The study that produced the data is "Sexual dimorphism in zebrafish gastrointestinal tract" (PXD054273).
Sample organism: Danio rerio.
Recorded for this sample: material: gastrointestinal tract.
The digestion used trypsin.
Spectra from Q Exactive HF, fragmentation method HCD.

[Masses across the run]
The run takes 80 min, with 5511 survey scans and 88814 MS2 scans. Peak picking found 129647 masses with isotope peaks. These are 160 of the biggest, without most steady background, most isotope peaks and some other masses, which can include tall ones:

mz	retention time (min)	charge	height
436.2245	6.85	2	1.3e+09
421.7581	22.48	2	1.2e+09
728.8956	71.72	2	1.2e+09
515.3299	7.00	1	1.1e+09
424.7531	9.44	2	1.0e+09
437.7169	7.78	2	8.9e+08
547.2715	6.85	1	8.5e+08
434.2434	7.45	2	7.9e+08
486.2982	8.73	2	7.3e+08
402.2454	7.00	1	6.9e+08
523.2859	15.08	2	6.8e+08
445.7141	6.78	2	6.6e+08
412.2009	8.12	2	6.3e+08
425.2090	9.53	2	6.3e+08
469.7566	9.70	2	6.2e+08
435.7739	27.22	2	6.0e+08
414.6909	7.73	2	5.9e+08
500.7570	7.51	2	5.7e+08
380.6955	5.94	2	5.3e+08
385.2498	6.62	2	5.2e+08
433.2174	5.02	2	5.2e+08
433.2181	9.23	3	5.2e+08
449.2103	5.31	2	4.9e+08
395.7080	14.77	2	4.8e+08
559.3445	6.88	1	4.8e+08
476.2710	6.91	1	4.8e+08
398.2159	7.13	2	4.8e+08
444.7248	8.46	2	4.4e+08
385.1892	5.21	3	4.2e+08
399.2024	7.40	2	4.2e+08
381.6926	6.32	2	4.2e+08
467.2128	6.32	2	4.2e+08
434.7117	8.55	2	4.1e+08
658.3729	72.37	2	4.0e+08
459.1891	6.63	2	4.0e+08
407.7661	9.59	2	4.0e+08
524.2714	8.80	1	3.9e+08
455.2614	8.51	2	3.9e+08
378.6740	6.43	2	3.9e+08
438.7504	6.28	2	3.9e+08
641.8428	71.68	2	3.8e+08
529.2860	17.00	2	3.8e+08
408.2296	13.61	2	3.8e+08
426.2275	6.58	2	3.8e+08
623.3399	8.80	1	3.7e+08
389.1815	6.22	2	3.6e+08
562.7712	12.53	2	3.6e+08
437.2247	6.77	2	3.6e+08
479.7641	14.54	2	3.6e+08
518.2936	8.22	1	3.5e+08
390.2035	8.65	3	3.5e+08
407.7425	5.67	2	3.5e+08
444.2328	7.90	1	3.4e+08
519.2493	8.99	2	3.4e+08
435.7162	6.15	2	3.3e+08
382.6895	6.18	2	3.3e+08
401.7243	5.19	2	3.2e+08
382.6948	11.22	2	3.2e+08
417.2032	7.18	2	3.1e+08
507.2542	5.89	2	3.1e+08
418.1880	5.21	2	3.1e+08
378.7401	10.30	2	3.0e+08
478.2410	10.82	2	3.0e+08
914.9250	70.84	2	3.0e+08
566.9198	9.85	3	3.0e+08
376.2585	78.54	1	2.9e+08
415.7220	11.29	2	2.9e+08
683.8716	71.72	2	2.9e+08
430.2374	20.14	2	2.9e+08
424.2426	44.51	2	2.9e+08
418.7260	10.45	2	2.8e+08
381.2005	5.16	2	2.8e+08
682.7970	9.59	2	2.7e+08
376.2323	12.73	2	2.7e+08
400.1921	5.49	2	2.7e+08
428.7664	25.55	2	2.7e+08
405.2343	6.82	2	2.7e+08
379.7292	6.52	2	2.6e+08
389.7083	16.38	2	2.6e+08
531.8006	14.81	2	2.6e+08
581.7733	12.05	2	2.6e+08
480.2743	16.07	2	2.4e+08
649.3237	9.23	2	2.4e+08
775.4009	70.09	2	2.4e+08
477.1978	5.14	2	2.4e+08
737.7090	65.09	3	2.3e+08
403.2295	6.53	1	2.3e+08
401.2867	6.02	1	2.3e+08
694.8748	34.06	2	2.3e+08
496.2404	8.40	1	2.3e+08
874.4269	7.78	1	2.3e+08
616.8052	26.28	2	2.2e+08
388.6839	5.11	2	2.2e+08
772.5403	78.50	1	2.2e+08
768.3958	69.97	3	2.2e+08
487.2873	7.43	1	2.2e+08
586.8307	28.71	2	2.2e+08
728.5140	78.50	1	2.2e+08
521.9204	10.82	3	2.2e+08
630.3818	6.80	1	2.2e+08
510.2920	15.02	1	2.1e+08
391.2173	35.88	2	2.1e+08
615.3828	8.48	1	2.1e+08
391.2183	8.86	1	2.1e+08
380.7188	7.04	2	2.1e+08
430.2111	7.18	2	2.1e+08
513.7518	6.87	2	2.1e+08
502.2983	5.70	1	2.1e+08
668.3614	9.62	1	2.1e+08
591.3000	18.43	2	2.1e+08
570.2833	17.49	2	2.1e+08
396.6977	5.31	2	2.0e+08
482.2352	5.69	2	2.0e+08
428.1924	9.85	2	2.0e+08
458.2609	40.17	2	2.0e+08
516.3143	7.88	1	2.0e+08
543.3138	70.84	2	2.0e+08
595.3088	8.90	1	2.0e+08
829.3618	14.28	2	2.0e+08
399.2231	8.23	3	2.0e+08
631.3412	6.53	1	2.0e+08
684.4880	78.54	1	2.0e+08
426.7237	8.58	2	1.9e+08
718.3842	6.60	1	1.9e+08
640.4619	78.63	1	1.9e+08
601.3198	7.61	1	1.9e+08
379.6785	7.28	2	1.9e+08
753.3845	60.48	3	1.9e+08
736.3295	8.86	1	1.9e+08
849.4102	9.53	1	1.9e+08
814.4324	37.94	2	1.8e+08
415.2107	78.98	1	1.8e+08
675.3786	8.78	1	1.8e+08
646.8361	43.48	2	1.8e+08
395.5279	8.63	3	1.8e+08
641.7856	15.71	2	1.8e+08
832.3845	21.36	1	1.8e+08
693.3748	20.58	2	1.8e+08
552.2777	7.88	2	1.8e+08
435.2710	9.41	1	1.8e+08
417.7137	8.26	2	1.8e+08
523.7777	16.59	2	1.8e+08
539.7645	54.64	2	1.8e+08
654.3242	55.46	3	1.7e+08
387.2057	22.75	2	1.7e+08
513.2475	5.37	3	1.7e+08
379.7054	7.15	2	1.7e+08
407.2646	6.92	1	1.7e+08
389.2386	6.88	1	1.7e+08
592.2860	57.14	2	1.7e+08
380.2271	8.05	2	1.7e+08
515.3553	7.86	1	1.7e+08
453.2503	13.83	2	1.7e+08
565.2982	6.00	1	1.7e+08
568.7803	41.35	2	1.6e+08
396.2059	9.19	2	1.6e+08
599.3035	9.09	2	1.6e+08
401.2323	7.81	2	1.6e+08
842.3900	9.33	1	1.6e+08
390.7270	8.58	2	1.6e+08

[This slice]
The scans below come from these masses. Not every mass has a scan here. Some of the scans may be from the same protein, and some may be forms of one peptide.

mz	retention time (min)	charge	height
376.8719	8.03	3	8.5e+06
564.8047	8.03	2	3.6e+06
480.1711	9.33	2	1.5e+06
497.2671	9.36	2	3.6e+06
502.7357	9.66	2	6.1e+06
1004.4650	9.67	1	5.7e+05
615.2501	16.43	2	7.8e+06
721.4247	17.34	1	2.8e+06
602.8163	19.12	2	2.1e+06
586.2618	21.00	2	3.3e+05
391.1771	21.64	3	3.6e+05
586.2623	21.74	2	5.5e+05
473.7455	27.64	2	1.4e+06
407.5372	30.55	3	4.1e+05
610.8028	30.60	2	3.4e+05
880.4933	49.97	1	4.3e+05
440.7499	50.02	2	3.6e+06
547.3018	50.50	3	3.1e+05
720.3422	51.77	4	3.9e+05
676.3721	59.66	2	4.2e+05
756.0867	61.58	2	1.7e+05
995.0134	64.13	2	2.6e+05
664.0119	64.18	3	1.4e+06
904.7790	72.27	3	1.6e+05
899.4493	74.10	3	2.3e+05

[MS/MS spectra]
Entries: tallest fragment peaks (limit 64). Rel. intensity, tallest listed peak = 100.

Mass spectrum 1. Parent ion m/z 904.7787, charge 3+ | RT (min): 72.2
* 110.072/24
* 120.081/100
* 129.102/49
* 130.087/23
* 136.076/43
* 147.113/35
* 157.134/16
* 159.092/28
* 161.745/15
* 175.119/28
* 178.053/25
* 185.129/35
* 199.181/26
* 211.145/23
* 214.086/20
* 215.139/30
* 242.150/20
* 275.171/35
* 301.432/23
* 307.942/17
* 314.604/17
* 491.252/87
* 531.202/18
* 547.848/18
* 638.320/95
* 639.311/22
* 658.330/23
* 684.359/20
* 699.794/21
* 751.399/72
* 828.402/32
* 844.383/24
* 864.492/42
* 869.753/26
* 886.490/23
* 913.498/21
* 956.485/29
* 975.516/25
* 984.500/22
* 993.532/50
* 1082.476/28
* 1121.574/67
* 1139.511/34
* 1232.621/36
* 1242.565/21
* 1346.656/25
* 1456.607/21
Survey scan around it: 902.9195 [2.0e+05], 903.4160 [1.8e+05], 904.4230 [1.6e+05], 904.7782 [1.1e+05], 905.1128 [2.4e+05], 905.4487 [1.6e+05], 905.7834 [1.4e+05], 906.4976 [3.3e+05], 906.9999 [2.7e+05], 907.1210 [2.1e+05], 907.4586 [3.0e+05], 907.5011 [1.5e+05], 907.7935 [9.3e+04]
Assigned peaks: 120.081 [immonium F] | 129.102 [y1-H2O] | 130.087 [y1-NH3] | 147.113 [y1] | 157.134 [a2] | 185.129 [b2] | 242.150 [int QL] | 275.171 [y2] | 491.252 [y4] | 638.320 [y5] | 751.399 [y6] | 828.402 [b8] | 864.492 [y7] | 956.485 [b9] | 975.516 [y8-H2O] | 993.532 [y8] | 1121.574 [y9] | 1232.621 [y10-NH3] | 1346.656 [y11-NH3]
Proposed peptides: {"LADTADQLQVFM(ox)NQQELLFSEQK": 0.99}
From: Sushi domain-containing protein 2 isoform X1 (susd2, A0AC58JNN6)

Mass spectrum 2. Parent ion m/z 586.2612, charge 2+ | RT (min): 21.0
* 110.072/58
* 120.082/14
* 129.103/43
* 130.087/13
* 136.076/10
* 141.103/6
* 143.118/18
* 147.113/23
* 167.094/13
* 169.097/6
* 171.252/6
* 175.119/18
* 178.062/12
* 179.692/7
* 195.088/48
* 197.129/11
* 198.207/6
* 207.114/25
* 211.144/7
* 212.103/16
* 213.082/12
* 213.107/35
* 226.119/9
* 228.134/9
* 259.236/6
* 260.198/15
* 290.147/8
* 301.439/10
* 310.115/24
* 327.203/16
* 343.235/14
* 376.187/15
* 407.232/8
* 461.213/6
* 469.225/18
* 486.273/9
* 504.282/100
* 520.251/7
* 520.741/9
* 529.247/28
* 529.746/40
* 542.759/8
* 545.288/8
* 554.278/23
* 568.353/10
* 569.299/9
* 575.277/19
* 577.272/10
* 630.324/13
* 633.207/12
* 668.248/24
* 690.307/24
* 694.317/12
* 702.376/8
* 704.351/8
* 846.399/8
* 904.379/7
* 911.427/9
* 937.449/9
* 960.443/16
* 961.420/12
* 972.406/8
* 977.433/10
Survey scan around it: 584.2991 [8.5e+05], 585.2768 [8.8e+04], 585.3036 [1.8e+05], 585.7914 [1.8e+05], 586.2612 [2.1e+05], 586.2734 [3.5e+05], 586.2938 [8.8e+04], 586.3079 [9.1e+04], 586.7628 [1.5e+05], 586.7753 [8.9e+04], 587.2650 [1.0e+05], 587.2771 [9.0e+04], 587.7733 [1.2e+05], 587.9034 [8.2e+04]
Assigned peaks: 110.072 [immonium H] | 129.103 [y1-H2O] | 130.087 [y1-NH3] | 136.076 [immonium Y] | 147.113 [y1] | 167.094 [a2] | 195.088 [b2] | 310.115 [b3] | 407.232 [y3] | 486.273 [y4-H2O] | 504.282 [y4] | 668.248 [b6] | 977.433 [y8]
Proposed peptides: {"GHDWGDPPYK": 0.98}
From: Sushi domain-containing protein 2 isoform X1 (susd2, A0AC58JNN6)

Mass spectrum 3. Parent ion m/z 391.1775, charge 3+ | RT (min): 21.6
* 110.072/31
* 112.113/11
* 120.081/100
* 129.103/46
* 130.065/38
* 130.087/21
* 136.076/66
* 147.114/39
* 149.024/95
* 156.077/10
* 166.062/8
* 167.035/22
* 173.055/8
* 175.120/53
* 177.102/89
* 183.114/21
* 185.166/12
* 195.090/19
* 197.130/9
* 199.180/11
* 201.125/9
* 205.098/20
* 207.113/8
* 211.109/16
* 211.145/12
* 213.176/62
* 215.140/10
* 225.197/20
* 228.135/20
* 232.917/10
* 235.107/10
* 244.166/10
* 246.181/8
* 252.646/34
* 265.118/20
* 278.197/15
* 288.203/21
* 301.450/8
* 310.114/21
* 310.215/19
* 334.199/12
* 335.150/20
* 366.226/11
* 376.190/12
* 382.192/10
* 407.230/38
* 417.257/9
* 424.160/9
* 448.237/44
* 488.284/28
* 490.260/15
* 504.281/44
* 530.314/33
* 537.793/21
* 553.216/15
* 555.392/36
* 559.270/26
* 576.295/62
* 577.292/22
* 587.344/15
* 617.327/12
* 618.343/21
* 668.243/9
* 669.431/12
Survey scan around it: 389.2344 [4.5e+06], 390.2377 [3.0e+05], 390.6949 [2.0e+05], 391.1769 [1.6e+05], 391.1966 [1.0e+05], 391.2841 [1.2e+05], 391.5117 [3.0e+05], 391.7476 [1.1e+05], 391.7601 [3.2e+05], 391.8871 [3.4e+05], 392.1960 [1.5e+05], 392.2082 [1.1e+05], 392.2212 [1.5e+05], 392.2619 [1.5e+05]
The same neutral mass as scan 2, at another charge. The peaks in common include that scan's b2, b3, b6, y1, y3 and y4.
Assigned peaks: 110.072 [immonium H] | 129.103 [y1-H2O] | 130.087 [y1-NH3] | 136.076 [immonium Y] | 147.114 [y1] | 195.090 [b2] | 252.646 [y4^2] | 310.114 [b3] | 407.230 [y3] | 504.281 [y4] | 553.216 [b5] | 668.243 [b6]
Proposed peptides: {"GHDWGDPPYK": 0.98}
From: Sushi domain-containing protein 2 isoform X1 (susd2, A0AC58JNN6)

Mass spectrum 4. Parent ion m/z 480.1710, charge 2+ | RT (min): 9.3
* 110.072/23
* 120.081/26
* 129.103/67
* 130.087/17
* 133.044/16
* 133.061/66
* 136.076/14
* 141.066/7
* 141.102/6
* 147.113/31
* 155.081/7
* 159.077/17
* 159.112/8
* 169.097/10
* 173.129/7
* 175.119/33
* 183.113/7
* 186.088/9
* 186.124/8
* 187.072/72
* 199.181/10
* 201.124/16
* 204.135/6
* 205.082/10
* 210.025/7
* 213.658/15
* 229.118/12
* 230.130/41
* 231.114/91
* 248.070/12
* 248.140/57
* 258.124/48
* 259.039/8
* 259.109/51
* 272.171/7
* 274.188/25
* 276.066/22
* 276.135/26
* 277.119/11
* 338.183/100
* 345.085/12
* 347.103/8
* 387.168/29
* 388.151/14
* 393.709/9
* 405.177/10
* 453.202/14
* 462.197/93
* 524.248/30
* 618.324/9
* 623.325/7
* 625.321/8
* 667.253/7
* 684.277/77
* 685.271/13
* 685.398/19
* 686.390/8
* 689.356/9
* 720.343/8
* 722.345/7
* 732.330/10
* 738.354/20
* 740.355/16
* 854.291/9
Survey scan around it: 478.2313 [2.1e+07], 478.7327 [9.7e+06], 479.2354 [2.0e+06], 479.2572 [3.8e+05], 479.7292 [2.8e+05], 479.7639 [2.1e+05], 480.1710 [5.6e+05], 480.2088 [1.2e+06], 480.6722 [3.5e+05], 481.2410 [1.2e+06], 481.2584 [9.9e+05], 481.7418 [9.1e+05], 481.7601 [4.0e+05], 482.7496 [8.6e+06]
Assigned peaks: 133.044 [immonium C(cam)] | 136.076 [immonium Y] | 175.119 [y1] | 248.070 [a2] | 276.066 [b2] | 338.183 [y2] | 347.103 [int C(cam)AD] | 524.248 [y4] | 667.253 [y5-NH3] | 684.277 [y5]
Proposed peptides: {"DC(cam)C(cam)ADYR": 0.99}
From: Sushi domain-containing protein 2 isoform X1 (susd2, A0AC58JNN6)

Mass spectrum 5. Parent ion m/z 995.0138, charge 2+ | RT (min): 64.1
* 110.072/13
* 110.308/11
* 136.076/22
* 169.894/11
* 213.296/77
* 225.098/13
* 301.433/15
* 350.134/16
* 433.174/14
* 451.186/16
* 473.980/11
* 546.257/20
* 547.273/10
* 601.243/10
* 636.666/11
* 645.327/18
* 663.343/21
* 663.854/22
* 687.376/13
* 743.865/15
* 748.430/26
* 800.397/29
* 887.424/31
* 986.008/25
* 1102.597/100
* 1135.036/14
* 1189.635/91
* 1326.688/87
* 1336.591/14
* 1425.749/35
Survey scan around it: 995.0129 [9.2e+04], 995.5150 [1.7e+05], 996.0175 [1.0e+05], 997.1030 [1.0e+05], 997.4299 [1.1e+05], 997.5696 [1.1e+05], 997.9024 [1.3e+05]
Assigned peaks: 110.072 [immonium H] | 136.076 [immonium Y] | 225.098 [int HS] | 350.134 [b3] | 433.174 [b4-H2O] | 451.186 [b4] | 546.257 [b5-H2O] | 645.327 [b6-H2O] | 663.343 [b6] | 663.854 [y12^2] | 800.397 [b7] | 887.424 [b8] | 986.008 [parent-H2O^2] | 1102.597 [y10] | 1189.635 [y11] | 1326.688 [y12] | 1425.749 [y13]
Proposed peptides: {"GEYTLVHSPAFQLSVQGR": 0.90}
From: Sushi domain-containing protein 2 isoform X1 (susd2, A0AC58JNN6)

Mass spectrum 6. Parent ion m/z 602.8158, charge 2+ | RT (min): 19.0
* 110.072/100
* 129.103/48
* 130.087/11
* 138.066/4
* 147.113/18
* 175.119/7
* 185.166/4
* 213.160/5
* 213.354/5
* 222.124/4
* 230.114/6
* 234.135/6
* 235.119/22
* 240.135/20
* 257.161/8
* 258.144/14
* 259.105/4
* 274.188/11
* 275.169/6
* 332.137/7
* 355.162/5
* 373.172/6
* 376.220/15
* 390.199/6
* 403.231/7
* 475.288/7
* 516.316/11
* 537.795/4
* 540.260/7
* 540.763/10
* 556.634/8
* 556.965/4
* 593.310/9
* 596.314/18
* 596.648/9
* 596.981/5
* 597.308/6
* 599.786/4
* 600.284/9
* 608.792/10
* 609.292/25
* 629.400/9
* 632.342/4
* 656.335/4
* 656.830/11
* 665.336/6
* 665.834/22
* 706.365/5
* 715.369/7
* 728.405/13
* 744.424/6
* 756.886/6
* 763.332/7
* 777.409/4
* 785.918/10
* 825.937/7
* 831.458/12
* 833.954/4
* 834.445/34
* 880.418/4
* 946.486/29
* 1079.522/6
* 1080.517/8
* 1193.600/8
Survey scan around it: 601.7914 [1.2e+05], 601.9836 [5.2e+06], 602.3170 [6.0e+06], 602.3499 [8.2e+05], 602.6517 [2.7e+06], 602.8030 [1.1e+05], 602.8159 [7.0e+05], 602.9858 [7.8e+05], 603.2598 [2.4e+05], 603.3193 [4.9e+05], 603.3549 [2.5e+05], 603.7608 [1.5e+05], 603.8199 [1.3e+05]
Assigned peaks: 175.119 [y1] | 240.135 [b2-H2O] | 257.161 [y2-NH3] | 258.144 [b2] | 274.188 [y2] | 355.162 [b3-H2O] | 373.172 [b3] | 403.231 [y3] | 516.316 [y4] | 537.795 [y9^2] | 593.310 [parent-H2O^2] | 629.400 [y5] | 744.424 [y6] | 831.458 [y7] | 946.486 [y8]
Proposed peptides: {"EKDSDIIEVR selected as M+1": 0.99}
From: Sushi domain-containing protein 2 isoform X1 (susd2, A0AC58JNN6)

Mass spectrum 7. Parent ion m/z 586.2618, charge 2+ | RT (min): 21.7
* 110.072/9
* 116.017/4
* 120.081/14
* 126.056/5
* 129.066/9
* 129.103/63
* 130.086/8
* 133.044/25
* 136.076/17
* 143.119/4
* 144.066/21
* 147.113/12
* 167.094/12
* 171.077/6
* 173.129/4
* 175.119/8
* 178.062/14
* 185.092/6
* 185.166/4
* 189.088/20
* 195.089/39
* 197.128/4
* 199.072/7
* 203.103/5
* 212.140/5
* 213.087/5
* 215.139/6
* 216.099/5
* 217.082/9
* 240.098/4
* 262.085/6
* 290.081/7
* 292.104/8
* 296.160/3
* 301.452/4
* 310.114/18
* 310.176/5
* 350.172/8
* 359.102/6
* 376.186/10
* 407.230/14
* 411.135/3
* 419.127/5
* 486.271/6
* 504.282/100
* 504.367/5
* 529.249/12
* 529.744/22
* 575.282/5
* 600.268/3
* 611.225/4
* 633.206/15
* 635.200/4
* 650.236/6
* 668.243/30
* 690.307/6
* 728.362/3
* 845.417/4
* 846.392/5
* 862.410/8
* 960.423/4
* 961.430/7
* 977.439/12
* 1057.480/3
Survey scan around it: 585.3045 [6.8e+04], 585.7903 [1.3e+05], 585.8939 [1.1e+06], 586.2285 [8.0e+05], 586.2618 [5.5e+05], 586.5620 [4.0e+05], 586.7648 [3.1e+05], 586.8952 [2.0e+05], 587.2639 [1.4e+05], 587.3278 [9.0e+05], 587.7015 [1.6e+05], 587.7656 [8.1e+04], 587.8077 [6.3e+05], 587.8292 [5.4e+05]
The same precursor as scan 2. Recurring here: scan 2's b2, b3, b6, y1, y3, y4 and y8.
Assigned peaks: 110.072 [immonium H] | 129.103 [y1-H2O] | 130.086 [y1-NH3] | 136.076 [immonium Y] | 147.113 [y1] | 167.094 [a2] | 185.092 [int DP-CO] | 195.089 [b2] | 213.087 [int DP] | 292.104 [b3-H2O] | 310.114 [b3] | 310.176 [y2] | 407.230 [y3] | 486.271 [y4-H2O] | 504.282 [y4] | 650.236 [b6-H2O] | 668.243 [b6] | 862.410 [y7] | 977.439 [y8]
Proposed peptides: {"GHDWGDPPYK": 0.99}
From: Sushi domain-containing protein 2 isoform X1 (susd2, A0AC58JNN6)

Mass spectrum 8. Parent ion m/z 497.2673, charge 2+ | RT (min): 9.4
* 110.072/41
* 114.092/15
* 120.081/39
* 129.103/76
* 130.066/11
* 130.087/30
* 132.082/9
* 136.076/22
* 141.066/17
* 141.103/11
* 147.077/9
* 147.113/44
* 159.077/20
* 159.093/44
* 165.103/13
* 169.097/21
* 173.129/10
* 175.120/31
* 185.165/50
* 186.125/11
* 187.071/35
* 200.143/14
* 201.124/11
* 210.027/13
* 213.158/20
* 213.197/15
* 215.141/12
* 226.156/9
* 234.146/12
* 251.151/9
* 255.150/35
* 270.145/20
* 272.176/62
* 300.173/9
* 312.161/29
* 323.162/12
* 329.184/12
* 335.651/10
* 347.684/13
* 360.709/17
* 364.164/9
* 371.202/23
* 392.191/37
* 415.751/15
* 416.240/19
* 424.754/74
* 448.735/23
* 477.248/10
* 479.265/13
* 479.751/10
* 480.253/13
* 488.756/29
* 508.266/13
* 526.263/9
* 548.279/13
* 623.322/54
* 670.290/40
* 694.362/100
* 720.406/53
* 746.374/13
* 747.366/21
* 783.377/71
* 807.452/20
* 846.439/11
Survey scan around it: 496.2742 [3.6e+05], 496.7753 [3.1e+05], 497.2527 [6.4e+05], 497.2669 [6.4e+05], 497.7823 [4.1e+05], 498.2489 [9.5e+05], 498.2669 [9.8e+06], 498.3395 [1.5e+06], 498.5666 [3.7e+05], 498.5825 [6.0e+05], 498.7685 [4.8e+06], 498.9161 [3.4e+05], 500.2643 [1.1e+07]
Assigned peaks: 110.072 [immonium H] | 129.103 [y1-H2O] | 130.087 [y1-NH3] | 147.113 [y1] | 159.093 [immonium W] | 234.146 [y2] | 272.176 [a2] | 300.173 [b2] | 347.684 [y6^2] | 371.202 [y3] | 488.756 [parent-NH3^2] | 508.266 [y4] | 623.322 [b5] | 694.362 [y6] | 807.452 [y7]
Proposed peptides: {"WLSVHHSK": 0.99}
From: Sushi domain-containing protein 2 isoform X1 (susd2, A0AC58JNN6)

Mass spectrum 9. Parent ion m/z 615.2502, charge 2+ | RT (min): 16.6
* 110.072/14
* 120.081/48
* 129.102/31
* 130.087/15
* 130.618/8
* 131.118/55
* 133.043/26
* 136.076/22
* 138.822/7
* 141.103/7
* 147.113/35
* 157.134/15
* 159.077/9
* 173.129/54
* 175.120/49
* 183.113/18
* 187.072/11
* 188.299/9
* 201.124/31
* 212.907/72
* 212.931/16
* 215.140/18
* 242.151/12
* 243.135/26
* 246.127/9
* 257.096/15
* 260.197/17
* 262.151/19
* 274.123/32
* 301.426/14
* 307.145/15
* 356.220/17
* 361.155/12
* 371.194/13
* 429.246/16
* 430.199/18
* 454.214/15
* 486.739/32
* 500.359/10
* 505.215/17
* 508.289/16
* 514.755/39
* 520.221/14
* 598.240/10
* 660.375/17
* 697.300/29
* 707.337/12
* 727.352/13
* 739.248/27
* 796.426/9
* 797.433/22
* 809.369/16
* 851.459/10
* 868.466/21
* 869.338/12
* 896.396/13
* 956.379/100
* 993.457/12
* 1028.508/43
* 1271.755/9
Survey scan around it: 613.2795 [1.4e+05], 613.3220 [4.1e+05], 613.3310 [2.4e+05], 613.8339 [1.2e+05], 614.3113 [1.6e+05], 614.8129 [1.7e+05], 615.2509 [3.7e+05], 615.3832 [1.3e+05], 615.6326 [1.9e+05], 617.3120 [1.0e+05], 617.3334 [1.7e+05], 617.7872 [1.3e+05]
Assigned peaks: 120.081 [immonium F] | 129.102 [y1-H2O] | 130.087 [y1-NH3] | 133.043 [immonium C(cam)] | 147.113 [y1] | 246.127 [a2] | 274.123 [b2] | 307.145 [y2] | 361.155 [b3] | 454.214 [y3] | 697.300 [y6] | 956.379 [y9]
Proposed peptides: {"LC(cam)SGDGADFC(cam)K": 0.99}
From: Sushi domain-containing protein 2 isoform X1 (susd2, A0AC58JNN6)

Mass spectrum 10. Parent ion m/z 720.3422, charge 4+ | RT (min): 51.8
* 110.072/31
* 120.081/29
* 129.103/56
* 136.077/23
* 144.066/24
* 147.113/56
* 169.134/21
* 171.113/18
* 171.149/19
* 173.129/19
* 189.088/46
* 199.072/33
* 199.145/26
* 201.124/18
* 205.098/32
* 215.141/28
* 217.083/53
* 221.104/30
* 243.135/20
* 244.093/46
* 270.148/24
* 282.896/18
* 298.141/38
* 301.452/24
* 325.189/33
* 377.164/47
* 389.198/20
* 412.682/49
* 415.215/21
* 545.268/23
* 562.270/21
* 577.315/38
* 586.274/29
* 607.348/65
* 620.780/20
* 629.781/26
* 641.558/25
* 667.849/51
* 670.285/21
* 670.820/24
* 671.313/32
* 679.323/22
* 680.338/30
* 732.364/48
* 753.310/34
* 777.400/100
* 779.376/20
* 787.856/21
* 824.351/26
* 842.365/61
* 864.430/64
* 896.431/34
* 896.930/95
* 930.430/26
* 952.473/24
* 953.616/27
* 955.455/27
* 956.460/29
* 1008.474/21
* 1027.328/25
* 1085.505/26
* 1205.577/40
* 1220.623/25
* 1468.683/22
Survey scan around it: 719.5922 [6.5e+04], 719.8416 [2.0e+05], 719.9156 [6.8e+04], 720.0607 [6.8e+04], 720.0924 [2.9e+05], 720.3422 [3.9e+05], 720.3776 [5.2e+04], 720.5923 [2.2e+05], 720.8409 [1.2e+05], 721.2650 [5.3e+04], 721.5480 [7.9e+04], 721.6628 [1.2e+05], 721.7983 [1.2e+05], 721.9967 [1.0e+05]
Assigned peaks: 110.072 [immonium H] | 129.103 [y1-H2O] | 147.113 [y1] | 325.189 [int PVQ] | 377.164 [b7-H2O^2] | 389.198 [y7^2] | 412.682 [b8-H2O^2] | 670.285 [b6] | 680.338 [y6] | 753.310 [b7-H2O] | 777.400 [y7] | 824.351 [b8-H2O] | 842.365 [b8] | 864.430 [y8] | 896.431 [y16^2] | 896.930 [y16^2 M+1] | 955.455 [b9] | 956.460 [b9 M+1] | 1008.474 [y18-H2O^2] | 1220.623 [y11]
Proposed peptides: {"SHTDTQTALEPVQSC(cam)GWLSPPNHGQK selected as M+3": 0.85}
From: Sushi domain-containing protein 2 isoform X1 (susd2, A0AC58JNN6)

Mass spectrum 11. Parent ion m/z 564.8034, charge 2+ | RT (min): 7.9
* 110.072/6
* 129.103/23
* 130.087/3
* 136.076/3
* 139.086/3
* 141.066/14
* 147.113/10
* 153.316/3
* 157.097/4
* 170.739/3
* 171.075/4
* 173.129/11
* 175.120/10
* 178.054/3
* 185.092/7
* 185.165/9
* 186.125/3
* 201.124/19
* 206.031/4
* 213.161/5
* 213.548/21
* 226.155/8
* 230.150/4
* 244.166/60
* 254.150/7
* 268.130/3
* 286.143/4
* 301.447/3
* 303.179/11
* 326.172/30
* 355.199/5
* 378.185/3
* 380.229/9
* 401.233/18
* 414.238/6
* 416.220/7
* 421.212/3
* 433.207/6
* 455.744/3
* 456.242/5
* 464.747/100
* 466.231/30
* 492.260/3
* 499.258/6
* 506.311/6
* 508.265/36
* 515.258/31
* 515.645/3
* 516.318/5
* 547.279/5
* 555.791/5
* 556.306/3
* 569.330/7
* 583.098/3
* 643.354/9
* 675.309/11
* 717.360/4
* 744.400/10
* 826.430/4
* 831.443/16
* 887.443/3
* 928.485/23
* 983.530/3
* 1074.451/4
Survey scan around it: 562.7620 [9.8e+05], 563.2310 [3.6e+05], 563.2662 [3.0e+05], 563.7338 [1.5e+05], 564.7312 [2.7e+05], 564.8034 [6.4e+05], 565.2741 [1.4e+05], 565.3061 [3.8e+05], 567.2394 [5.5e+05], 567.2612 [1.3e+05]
Assigned peaks: 157.097 [int SP-CO] | 173.129 [a2] | 175.120 [y1] | 185.092 [int SP] | 201.124 [b2] | 226.155 [int KP] | 230.150 [int TK] | 268.130 [int PST-H2O] | 286.143 [int PST] | 303.179 [y3] | 414.238 [int PSTK] | 416.220 [y8^2] | 455.744 [y9-H2O^2] | 464.747 [y9^2] | 499.258 [y10-H2O^2] | 508.265 [y10^2] | 515.258 [y5] | 643.354 [y6] | 744.400 [y7] | 826.430 [b8] | 928.485 [y9]
Proposed peptides: {"ISPSTKPDGAR": 0.99}
From: Sushi domain-containing protein 2 isoform X1 (susd2, A0AC58JNN6)

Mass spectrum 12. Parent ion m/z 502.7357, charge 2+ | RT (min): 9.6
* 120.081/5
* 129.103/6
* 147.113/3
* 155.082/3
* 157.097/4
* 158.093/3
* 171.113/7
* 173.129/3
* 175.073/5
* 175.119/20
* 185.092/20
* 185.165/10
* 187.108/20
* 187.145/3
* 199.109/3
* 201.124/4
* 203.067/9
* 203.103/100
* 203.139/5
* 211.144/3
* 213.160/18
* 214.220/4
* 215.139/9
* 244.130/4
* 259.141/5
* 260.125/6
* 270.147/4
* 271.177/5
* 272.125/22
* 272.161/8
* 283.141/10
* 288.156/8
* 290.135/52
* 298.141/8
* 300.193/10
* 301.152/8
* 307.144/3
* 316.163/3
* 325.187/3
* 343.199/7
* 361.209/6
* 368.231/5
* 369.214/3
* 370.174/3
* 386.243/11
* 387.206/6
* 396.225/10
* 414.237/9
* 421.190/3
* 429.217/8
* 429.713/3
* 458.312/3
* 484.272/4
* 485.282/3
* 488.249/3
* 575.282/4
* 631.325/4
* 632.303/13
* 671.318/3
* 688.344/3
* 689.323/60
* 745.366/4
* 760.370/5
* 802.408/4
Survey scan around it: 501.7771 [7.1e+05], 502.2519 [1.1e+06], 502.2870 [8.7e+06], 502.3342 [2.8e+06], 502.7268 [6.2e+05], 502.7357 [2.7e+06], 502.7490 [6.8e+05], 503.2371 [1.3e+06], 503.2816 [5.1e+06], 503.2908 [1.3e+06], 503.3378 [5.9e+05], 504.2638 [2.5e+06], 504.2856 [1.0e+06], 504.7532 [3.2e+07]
Assigned peaks: 158.093 [y1-NH3] | 175.073 [a2] | 175.119 [y1] | 203.067 [b2] | 288.156 [a3] | 298.141 [b3-H2O] | 370.174 [y3-NH3] | 387.206 [y3] | 488.249 [y4] | 575.282 [y5] | 632.303 [y6] | 671.318 [y7-H2O] | 689.323 [y7] | 802.408 [y8]
Proposed peptides: {"DSIGGSTPDR": 0.99}
From: Sushi domain-containing protein 2 isoform X1 (susd2, A0AC58JNN6)

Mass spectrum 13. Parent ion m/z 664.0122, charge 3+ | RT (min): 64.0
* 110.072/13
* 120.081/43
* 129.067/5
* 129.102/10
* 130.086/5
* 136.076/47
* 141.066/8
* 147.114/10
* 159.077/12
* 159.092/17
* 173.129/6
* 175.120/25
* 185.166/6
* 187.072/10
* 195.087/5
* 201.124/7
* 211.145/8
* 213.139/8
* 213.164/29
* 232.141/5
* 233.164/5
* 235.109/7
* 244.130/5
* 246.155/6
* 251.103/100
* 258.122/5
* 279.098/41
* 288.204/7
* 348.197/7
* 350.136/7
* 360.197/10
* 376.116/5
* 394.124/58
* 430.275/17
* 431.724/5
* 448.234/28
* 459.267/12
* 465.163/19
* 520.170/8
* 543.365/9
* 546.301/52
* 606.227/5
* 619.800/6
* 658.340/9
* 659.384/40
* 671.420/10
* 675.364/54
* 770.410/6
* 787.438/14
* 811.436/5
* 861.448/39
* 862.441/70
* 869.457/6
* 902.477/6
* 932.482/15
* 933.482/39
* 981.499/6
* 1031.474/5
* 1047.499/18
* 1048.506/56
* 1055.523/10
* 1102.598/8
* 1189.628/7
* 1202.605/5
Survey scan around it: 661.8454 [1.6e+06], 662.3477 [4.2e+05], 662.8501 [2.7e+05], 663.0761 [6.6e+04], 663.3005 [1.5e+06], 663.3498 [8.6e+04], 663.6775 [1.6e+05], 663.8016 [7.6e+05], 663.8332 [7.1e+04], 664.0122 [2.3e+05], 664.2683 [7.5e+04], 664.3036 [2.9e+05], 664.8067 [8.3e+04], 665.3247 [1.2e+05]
Assigned peaks: 110.072 [immonium H] | 120.081 [immonium F] | 136.076 [immonium Y] | 159.077 [a2] | 175.120 [y1] | 187.072 [b2] | 232.141 [y2] | 350.136 [b3] | 360.197 [y3] | 459.267 [y4] | 546.301 [y5] | 659.384 [y6] | 770.410 [y7-NH3] | 787.438 [y7] | 811.436 [y15-H2O^2] | 1055.523 [b10] | 1102.598 [y10] | 1189.628 [y11] | 1202.605 [b11]
Proposed peptides: {"GEYTLVHSPAFQLSVQGR selected as M+1": 0.99}
From: Sushi domain-containing protein 2 isoform X1 (susd2, A0AC58JNN6)

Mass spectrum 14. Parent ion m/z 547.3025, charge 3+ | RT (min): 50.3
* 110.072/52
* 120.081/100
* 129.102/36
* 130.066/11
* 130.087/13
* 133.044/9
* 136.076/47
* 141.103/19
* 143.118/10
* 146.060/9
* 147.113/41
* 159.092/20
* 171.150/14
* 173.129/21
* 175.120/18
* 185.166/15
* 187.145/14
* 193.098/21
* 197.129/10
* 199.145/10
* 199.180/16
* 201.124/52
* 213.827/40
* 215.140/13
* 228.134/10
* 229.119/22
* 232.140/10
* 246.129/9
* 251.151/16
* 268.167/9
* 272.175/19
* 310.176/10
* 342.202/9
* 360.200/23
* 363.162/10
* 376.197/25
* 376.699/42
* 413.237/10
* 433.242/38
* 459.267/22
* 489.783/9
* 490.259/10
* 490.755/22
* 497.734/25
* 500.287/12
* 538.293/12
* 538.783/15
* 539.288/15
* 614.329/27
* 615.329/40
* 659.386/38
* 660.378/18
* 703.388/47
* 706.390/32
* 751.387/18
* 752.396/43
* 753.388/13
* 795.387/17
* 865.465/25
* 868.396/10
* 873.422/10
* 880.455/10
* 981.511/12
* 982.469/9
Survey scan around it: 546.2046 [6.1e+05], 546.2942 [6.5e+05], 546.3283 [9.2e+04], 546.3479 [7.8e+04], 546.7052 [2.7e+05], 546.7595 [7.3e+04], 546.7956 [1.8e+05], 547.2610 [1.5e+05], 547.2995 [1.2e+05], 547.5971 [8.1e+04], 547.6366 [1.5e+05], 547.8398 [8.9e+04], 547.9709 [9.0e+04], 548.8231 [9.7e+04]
Assigned peaks: 110.072 [immonium H] | 120.081 [immonium F] | 175.120 [y1] | 187.145 [a2] | 197.129 [b2-H2O] | 215.140 [b2] | 232.140 [y2] | 360.200 [y3] | 459.267 [y4] | 538.293 [b5] | 539.288 [b10-NH3^2] | 659.386 [y6] | 706.390 [b7] | 981.511 [b9]
Proposed peptides: {"TLVHSPAFQLSVQGR": 0.99}
From: Sushi domain-containing protein 2 isoform X1 (susd2, A0AC58JNN6)

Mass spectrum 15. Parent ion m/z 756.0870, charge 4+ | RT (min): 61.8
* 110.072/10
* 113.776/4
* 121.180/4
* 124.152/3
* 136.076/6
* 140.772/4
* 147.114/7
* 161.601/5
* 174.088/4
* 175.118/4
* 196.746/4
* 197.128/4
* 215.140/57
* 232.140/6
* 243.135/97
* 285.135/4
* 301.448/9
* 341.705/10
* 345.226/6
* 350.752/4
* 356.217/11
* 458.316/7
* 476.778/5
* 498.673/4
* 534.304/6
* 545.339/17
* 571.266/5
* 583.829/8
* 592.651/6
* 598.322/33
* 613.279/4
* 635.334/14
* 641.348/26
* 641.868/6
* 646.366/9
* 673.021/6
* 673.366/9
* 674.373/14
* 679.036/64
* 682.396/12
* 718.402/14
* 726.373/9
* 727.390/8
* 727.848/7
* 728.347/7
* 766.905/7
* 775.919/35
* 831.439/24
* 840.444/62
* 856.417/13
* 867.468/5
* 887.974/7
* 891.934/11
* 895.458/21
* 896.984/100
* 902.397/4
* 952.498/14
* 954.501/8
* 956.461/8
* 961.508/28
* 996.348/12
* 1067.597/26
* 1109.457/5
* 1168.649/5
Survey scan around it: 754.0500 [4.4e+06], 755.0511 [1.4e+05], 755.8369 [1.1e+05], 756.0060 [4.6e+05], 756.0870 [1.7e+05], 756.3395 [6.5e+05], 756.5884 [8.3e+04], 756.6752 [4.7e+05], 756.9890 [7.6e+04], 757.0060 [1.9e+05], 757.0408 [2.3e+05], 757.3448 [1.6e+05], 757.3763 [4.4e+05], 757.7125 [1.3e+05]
Assigned peaks: 110.072 [immonium H] | 136.076 [immonium Y] | 175.118 [y1] | 285.135 [b2] | 498.673 [b8^2] | 571.266 [y4] | 727.848 [y12^2] | 728.347 [y12^2 M+1] | 856.417 [y15^2] | 891.934 [y16^2] | 895.458 [y8] | 956.461 [y17^2] | 996.348 [b8] | 1109.457 [b9]
Proposed peptides: {"FHTDYGC(cam)DIEAGSLC(cam)VYHPGAVHC(cam)VR selected as M+1": 0.85}
From: Sushi domain-containing protein 2 isoform X1 (susd2, A0AC58JNN6)

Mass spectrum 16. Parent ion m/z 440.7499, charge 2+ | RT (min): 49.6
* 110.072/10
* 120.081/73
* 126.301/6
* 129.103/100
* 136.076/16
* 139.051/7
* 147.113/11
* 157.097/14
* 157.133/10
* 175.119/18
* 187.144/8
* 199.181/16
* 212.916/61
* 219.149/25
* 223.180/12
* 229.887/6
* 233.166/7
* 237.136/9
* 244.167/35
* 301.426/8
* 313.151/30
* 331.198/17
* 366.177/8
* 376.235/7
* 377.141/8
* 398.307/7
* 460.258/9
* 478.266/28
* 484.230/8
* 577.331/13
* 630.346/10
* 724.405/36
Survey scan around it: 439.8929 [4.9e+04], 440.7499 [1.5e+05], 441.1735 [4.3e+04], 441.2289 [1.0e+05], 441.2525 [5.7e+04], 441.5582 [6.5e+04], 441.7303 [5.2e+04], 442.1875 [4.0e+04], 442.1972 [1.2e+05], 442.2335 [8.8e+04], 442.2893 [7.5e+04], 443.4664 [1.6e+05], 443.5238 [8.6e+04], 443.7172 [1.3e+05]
Assigned peaks: 120.081 [immonium F] | 129.103 [a2] | 147.113 [y1] | 157.097 [b2] | 244.167 [y2] | 331.198 [y3] | 460.258 [y4-H2O] | 478.266 [y4] | 577.331 [y5] | 724.405 [y6]
Proposed peptides: {"GVFVFSPK": 0.99}
From: Sushi domain-containing protein 2 isoform X1 (susd2, A0AC58JNN6)

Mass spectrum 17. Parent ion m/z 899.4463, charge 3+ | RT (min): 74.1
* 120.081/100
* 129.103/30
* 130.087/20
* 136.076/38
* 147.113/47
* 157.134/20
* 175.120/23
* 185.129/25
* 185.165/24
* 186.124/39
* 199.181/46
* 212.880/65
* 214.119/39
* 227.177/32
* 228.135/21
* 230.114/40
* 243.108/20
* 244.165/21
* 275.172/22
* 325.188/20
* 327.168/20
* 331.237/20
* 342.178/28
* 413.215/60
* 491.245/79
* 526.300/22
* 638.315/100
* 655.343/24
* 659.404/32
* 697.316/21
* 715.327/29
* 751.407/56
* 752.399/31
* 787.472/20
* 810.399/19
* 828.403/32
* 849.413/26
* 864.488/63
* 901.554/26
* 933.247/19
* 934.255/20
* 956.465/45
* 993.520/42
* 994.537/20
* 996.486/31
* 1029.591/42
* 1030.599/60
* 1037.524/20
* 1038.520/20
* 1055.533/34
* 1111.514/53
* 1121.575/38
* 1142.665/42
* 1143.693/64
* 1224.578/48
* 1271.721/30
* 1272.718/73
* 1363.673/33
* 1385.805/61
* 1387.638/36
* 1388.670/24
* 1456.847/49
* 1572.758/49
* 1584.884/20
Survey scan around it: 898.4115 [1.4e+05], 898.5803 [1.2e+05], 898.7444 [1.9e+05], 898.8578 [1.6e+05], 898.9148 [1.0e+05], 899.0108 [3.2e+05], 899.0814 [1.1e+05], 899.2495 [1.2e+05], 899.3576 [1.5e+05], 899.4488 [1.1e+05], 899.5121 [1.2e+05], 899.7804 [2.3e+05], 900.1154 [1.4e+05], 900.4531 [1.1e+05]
Against scan 1, the neutral mass is about 16.00 Da lighter. Recurring here: that scan's y1, y2, y4, y5, y6, y7, y8 and y9.
Assigned peaks: 120.081 [immonium F] | 129.103 [y1-H2O] | 130.087 [y1-NH3] | 147.113 [y1] | 157.134 [a2] | 185.129 [b2] | 275.172 [y2] | 491.245 [y4] | 638.315 [y5] | 697.316 [b7-H2O] | 715.327 [b7] | 751.407 [y6] | 810.399 [b8-H2O] | 828.403 [b8] | 864.488 [y7] | 956.465 [b9] | 993.520 [y8] | 1037.524 [b10-H2O] | 1038.520 [b10-NH3] | 1055.533 [b10] | 1121.575 [y9] | 1363.673 [y11]
Proposed peptides: {"LADTADQLQVFMNQQELLFSEQK": 0.99}
From: Sushi domain-containing protein 2 isoform X1 (susd2, A0AC58JNN6)
Probably mixed in: NVQALEIELQSQLALK, 2+, precursor 899.01. Ions: 214.119 [b2] | 331.237 [y3] | 342.178 [b3] | 413.215 [b4] | 526.300 [b5] | 655.343 [b6] | 659.404 [y6] | 787.472 [y7] | 1029.591 [y9] | 1271.721 [y11]

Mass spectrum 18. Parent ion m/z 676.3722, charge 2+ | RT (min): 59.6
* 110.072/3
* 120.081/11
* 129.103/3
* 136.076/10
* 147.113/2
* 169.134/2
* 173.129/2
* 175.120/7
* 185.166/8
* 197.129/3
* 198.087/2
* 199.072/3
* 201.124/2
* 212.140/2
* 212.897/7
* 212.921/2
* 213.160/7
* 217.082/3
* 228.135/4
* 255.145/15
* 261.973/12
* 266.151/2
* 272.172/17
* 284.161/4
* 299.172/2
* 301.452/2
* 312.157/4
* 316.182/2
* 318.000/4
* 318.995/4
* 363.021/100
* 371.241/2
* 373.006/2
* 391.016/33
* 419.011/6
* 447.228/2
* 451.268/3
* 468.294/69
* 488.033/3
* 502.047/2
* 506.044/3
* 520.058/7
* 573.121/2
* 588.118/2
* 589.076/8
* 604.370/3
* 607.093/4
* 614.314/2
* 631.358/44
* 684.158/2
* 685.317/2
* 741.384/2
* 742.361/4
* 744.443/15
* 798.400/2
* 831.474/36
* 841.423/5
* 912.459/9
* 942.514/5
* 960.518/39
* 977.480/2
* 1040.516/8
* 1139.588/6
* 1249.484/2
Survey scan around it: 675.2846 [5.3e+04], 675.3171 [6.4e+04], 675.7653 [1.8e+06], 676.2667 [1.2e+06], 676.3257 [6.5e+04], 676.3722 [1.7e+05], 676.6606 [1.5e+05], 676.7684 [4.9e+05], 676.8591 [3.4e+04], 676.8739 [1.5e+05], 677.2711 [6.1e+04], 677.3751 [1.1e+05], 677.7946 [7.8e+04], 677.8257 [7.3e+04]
Assigned peaks: 120.081 [immonium F] | 136.076 [immonium Y] | 175.120 [y1] | 185.166 [a2] | 213.160 [b2] | 742.361 [y5] | 841.423 [y6] | 912.459 [y7] | 1040.516 [y8] | 1139.588 [y9]
Proposed peptides: {"LVVQAVQFYER": 0.90}
From: IkappaB kinase (ikbkb, A0A8M1NIE6)

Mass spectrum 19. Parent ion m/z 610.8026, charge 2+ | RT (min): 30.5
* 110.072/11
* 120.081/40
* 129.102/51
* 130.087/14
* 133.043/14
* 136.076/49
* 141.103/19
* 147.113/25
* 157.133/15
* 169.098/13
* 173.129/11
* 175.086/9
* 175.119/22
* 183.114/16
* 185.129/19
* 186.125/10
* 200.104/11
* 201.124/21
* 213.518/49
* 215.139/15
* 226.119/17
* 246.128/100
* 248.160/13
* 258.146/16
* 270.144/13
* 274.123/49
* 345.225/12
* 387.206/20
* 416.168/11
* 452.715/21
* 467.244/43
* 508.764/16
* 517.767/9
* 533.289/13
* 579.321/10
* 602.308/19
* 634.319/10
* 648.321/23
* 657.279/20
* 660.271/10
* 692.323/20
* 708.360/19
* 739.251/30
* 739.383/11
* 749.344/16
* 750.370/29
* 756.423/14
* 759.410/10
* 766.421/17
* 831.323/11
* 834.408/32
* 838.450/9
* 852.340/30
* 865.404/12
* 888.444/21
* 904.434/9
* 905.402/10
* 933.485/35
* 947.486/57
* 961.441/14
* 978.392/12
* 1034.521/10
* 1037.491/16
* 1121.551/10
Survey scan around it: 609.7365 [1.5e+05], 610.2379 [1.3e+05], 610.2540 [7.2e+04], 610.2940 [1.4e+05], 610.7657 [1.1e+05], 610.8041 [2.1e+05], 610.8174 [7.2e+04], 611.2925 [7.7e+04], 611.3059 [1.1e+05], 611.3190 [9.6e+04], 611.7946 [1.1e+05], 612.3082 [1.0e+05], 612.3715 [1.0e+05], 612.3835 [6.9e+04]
Assigned peaks: 129.102 [y1-H2O] | 130.087 [y1-NH3] | 133.043 [a1] | 147.113 [y1] | 246.128 [a2] | 258.146 [y2-H2O] | 274.123 [b2] | 387.206 [b3] | 533.289 [y4] | 648.321 [y5] | 834.408 [y6] | 947.486 [y7]
Proposed peptides: {"C(cam)LLWDKEEK": 0.85}
From: Sushi domain-containing protein 2 isoform X1 (susd2, A0AC58JNN6)

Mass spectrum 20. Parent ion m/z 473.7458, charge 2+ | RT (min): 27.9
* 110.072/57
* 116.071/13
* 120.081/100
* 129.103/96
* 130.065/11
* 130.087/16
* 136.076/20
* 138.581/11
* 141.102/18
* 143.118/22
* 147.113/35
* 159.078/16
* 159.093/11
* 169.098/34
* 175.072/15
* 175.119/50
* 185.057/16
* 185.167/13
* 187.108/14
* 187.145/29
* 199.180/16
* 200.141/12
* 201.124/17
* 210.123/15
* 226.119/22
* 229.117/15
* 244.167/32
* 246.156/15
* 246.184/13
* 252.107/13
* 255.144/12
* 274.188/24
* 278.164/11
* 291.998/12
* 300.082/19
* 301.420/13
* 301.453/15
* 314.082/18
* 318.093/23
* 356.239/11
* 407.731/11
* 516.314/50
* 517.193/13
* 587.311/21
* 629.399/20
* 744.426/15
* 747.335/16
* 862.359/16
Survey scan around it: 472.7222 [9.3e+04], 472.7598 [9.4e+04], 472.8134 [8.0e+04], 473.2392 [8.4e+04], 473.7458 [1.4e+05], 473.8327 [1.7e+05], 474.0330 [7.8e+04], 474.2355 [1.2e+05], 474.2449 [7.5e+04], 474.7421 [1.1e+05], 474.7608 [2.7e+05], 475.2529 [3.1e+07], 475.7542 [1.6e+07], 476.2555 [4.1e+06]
Assigned peaks: 175.072 [a2] | 175.119 [y1] | 185.057 [b2-H2O] | 274.188 [y2] | 300.082 [b3-H2O] | 318.093 [b3] | 516.314 [y4] | 629.399 [y5] | 744.426 [y6]
Proposed peptides: {"DSDIIEVR": 0.95}
From: Sushi domain-containing protein 2 isoform X1 (susd2, A0AC58JNN6)

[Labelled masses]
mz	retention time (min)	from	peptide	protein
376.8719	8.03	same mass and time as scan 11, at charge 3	ISPSTKPDGAR	susd2
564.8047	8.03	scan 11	ISPSTKPDGAR	susd2
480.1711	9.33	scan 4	DC(cam)C(cam)ADYR	susd2
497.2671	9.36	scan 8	WLSVHHSK	susd2
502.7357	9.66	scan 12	DSIGGSTPDR	susd2
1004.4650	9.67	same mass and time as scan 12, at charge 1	DSIGGSTPDR	susd2
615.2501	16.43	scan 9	LC(cam)SGDGADFC(cam)K	susd2
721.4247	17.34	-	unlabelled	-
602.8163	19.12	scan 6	EKDSDIIEVR selected as M+1	susd2
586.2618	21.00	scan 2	GHDWGDPPYK	susd2
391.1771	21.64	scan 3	GHDWGDPPYK	susd2
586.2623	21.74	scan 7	GHDWGDPPYK	susd2
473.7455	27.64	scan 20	DSDIIEVR	susd2
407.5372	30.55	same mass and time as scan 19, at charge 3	C(cam)LLWDKEEK	susd2
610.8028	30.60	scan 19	C(cam)LLWDKEEK	susd2
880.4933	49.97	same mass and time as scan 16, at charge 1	GVFVFSPK	susd2
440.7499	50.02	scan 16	GVFVFSPK	susd2
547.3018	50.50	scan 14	TLVHSPAFQLSVQGR	susd2
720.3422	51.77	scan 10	SHTDTQTALEPVQSC(cam)GWLSPPNHGQK selected as M+3	susd2
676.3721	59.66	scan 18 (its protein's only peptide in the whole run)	LVVQAVQFYER	ikbkb (rests on one peptide)
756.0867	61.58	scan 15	FHTDYGC(cam)DIEAGSLC(cam)VYHPGAVHC(cam)VR selected as M+1	susd2
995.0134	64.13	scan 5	GEYTLVHSPAFQLSVQGR	susd2
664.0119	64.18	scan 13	GEYTLVHSPAFQLSVQGR selected as M+1	susd2
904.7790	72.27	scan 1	LADTADQLQVFM(ox)NQQELLFSEQK	susd2
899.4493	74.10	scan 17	LADTADQLQVFMNQQELLFSEQK	susd2

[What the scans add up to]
- Scans 1, 2, 3, 4, 5, 6, 7, 8, 9, 10, 11, 12, 13, 14, 15, 16, 17, 19 and 20: 15 peptides of Sushi domain-containing protein 2 isoform X1 (susd2, A0AC58JNN6). These scans cover residues 48-54, 136-143, 243-253, 285-293, 319-344, 371-390, 461-478, 502-534, 540-547, 674-684 and 705-730 of its 825 residues.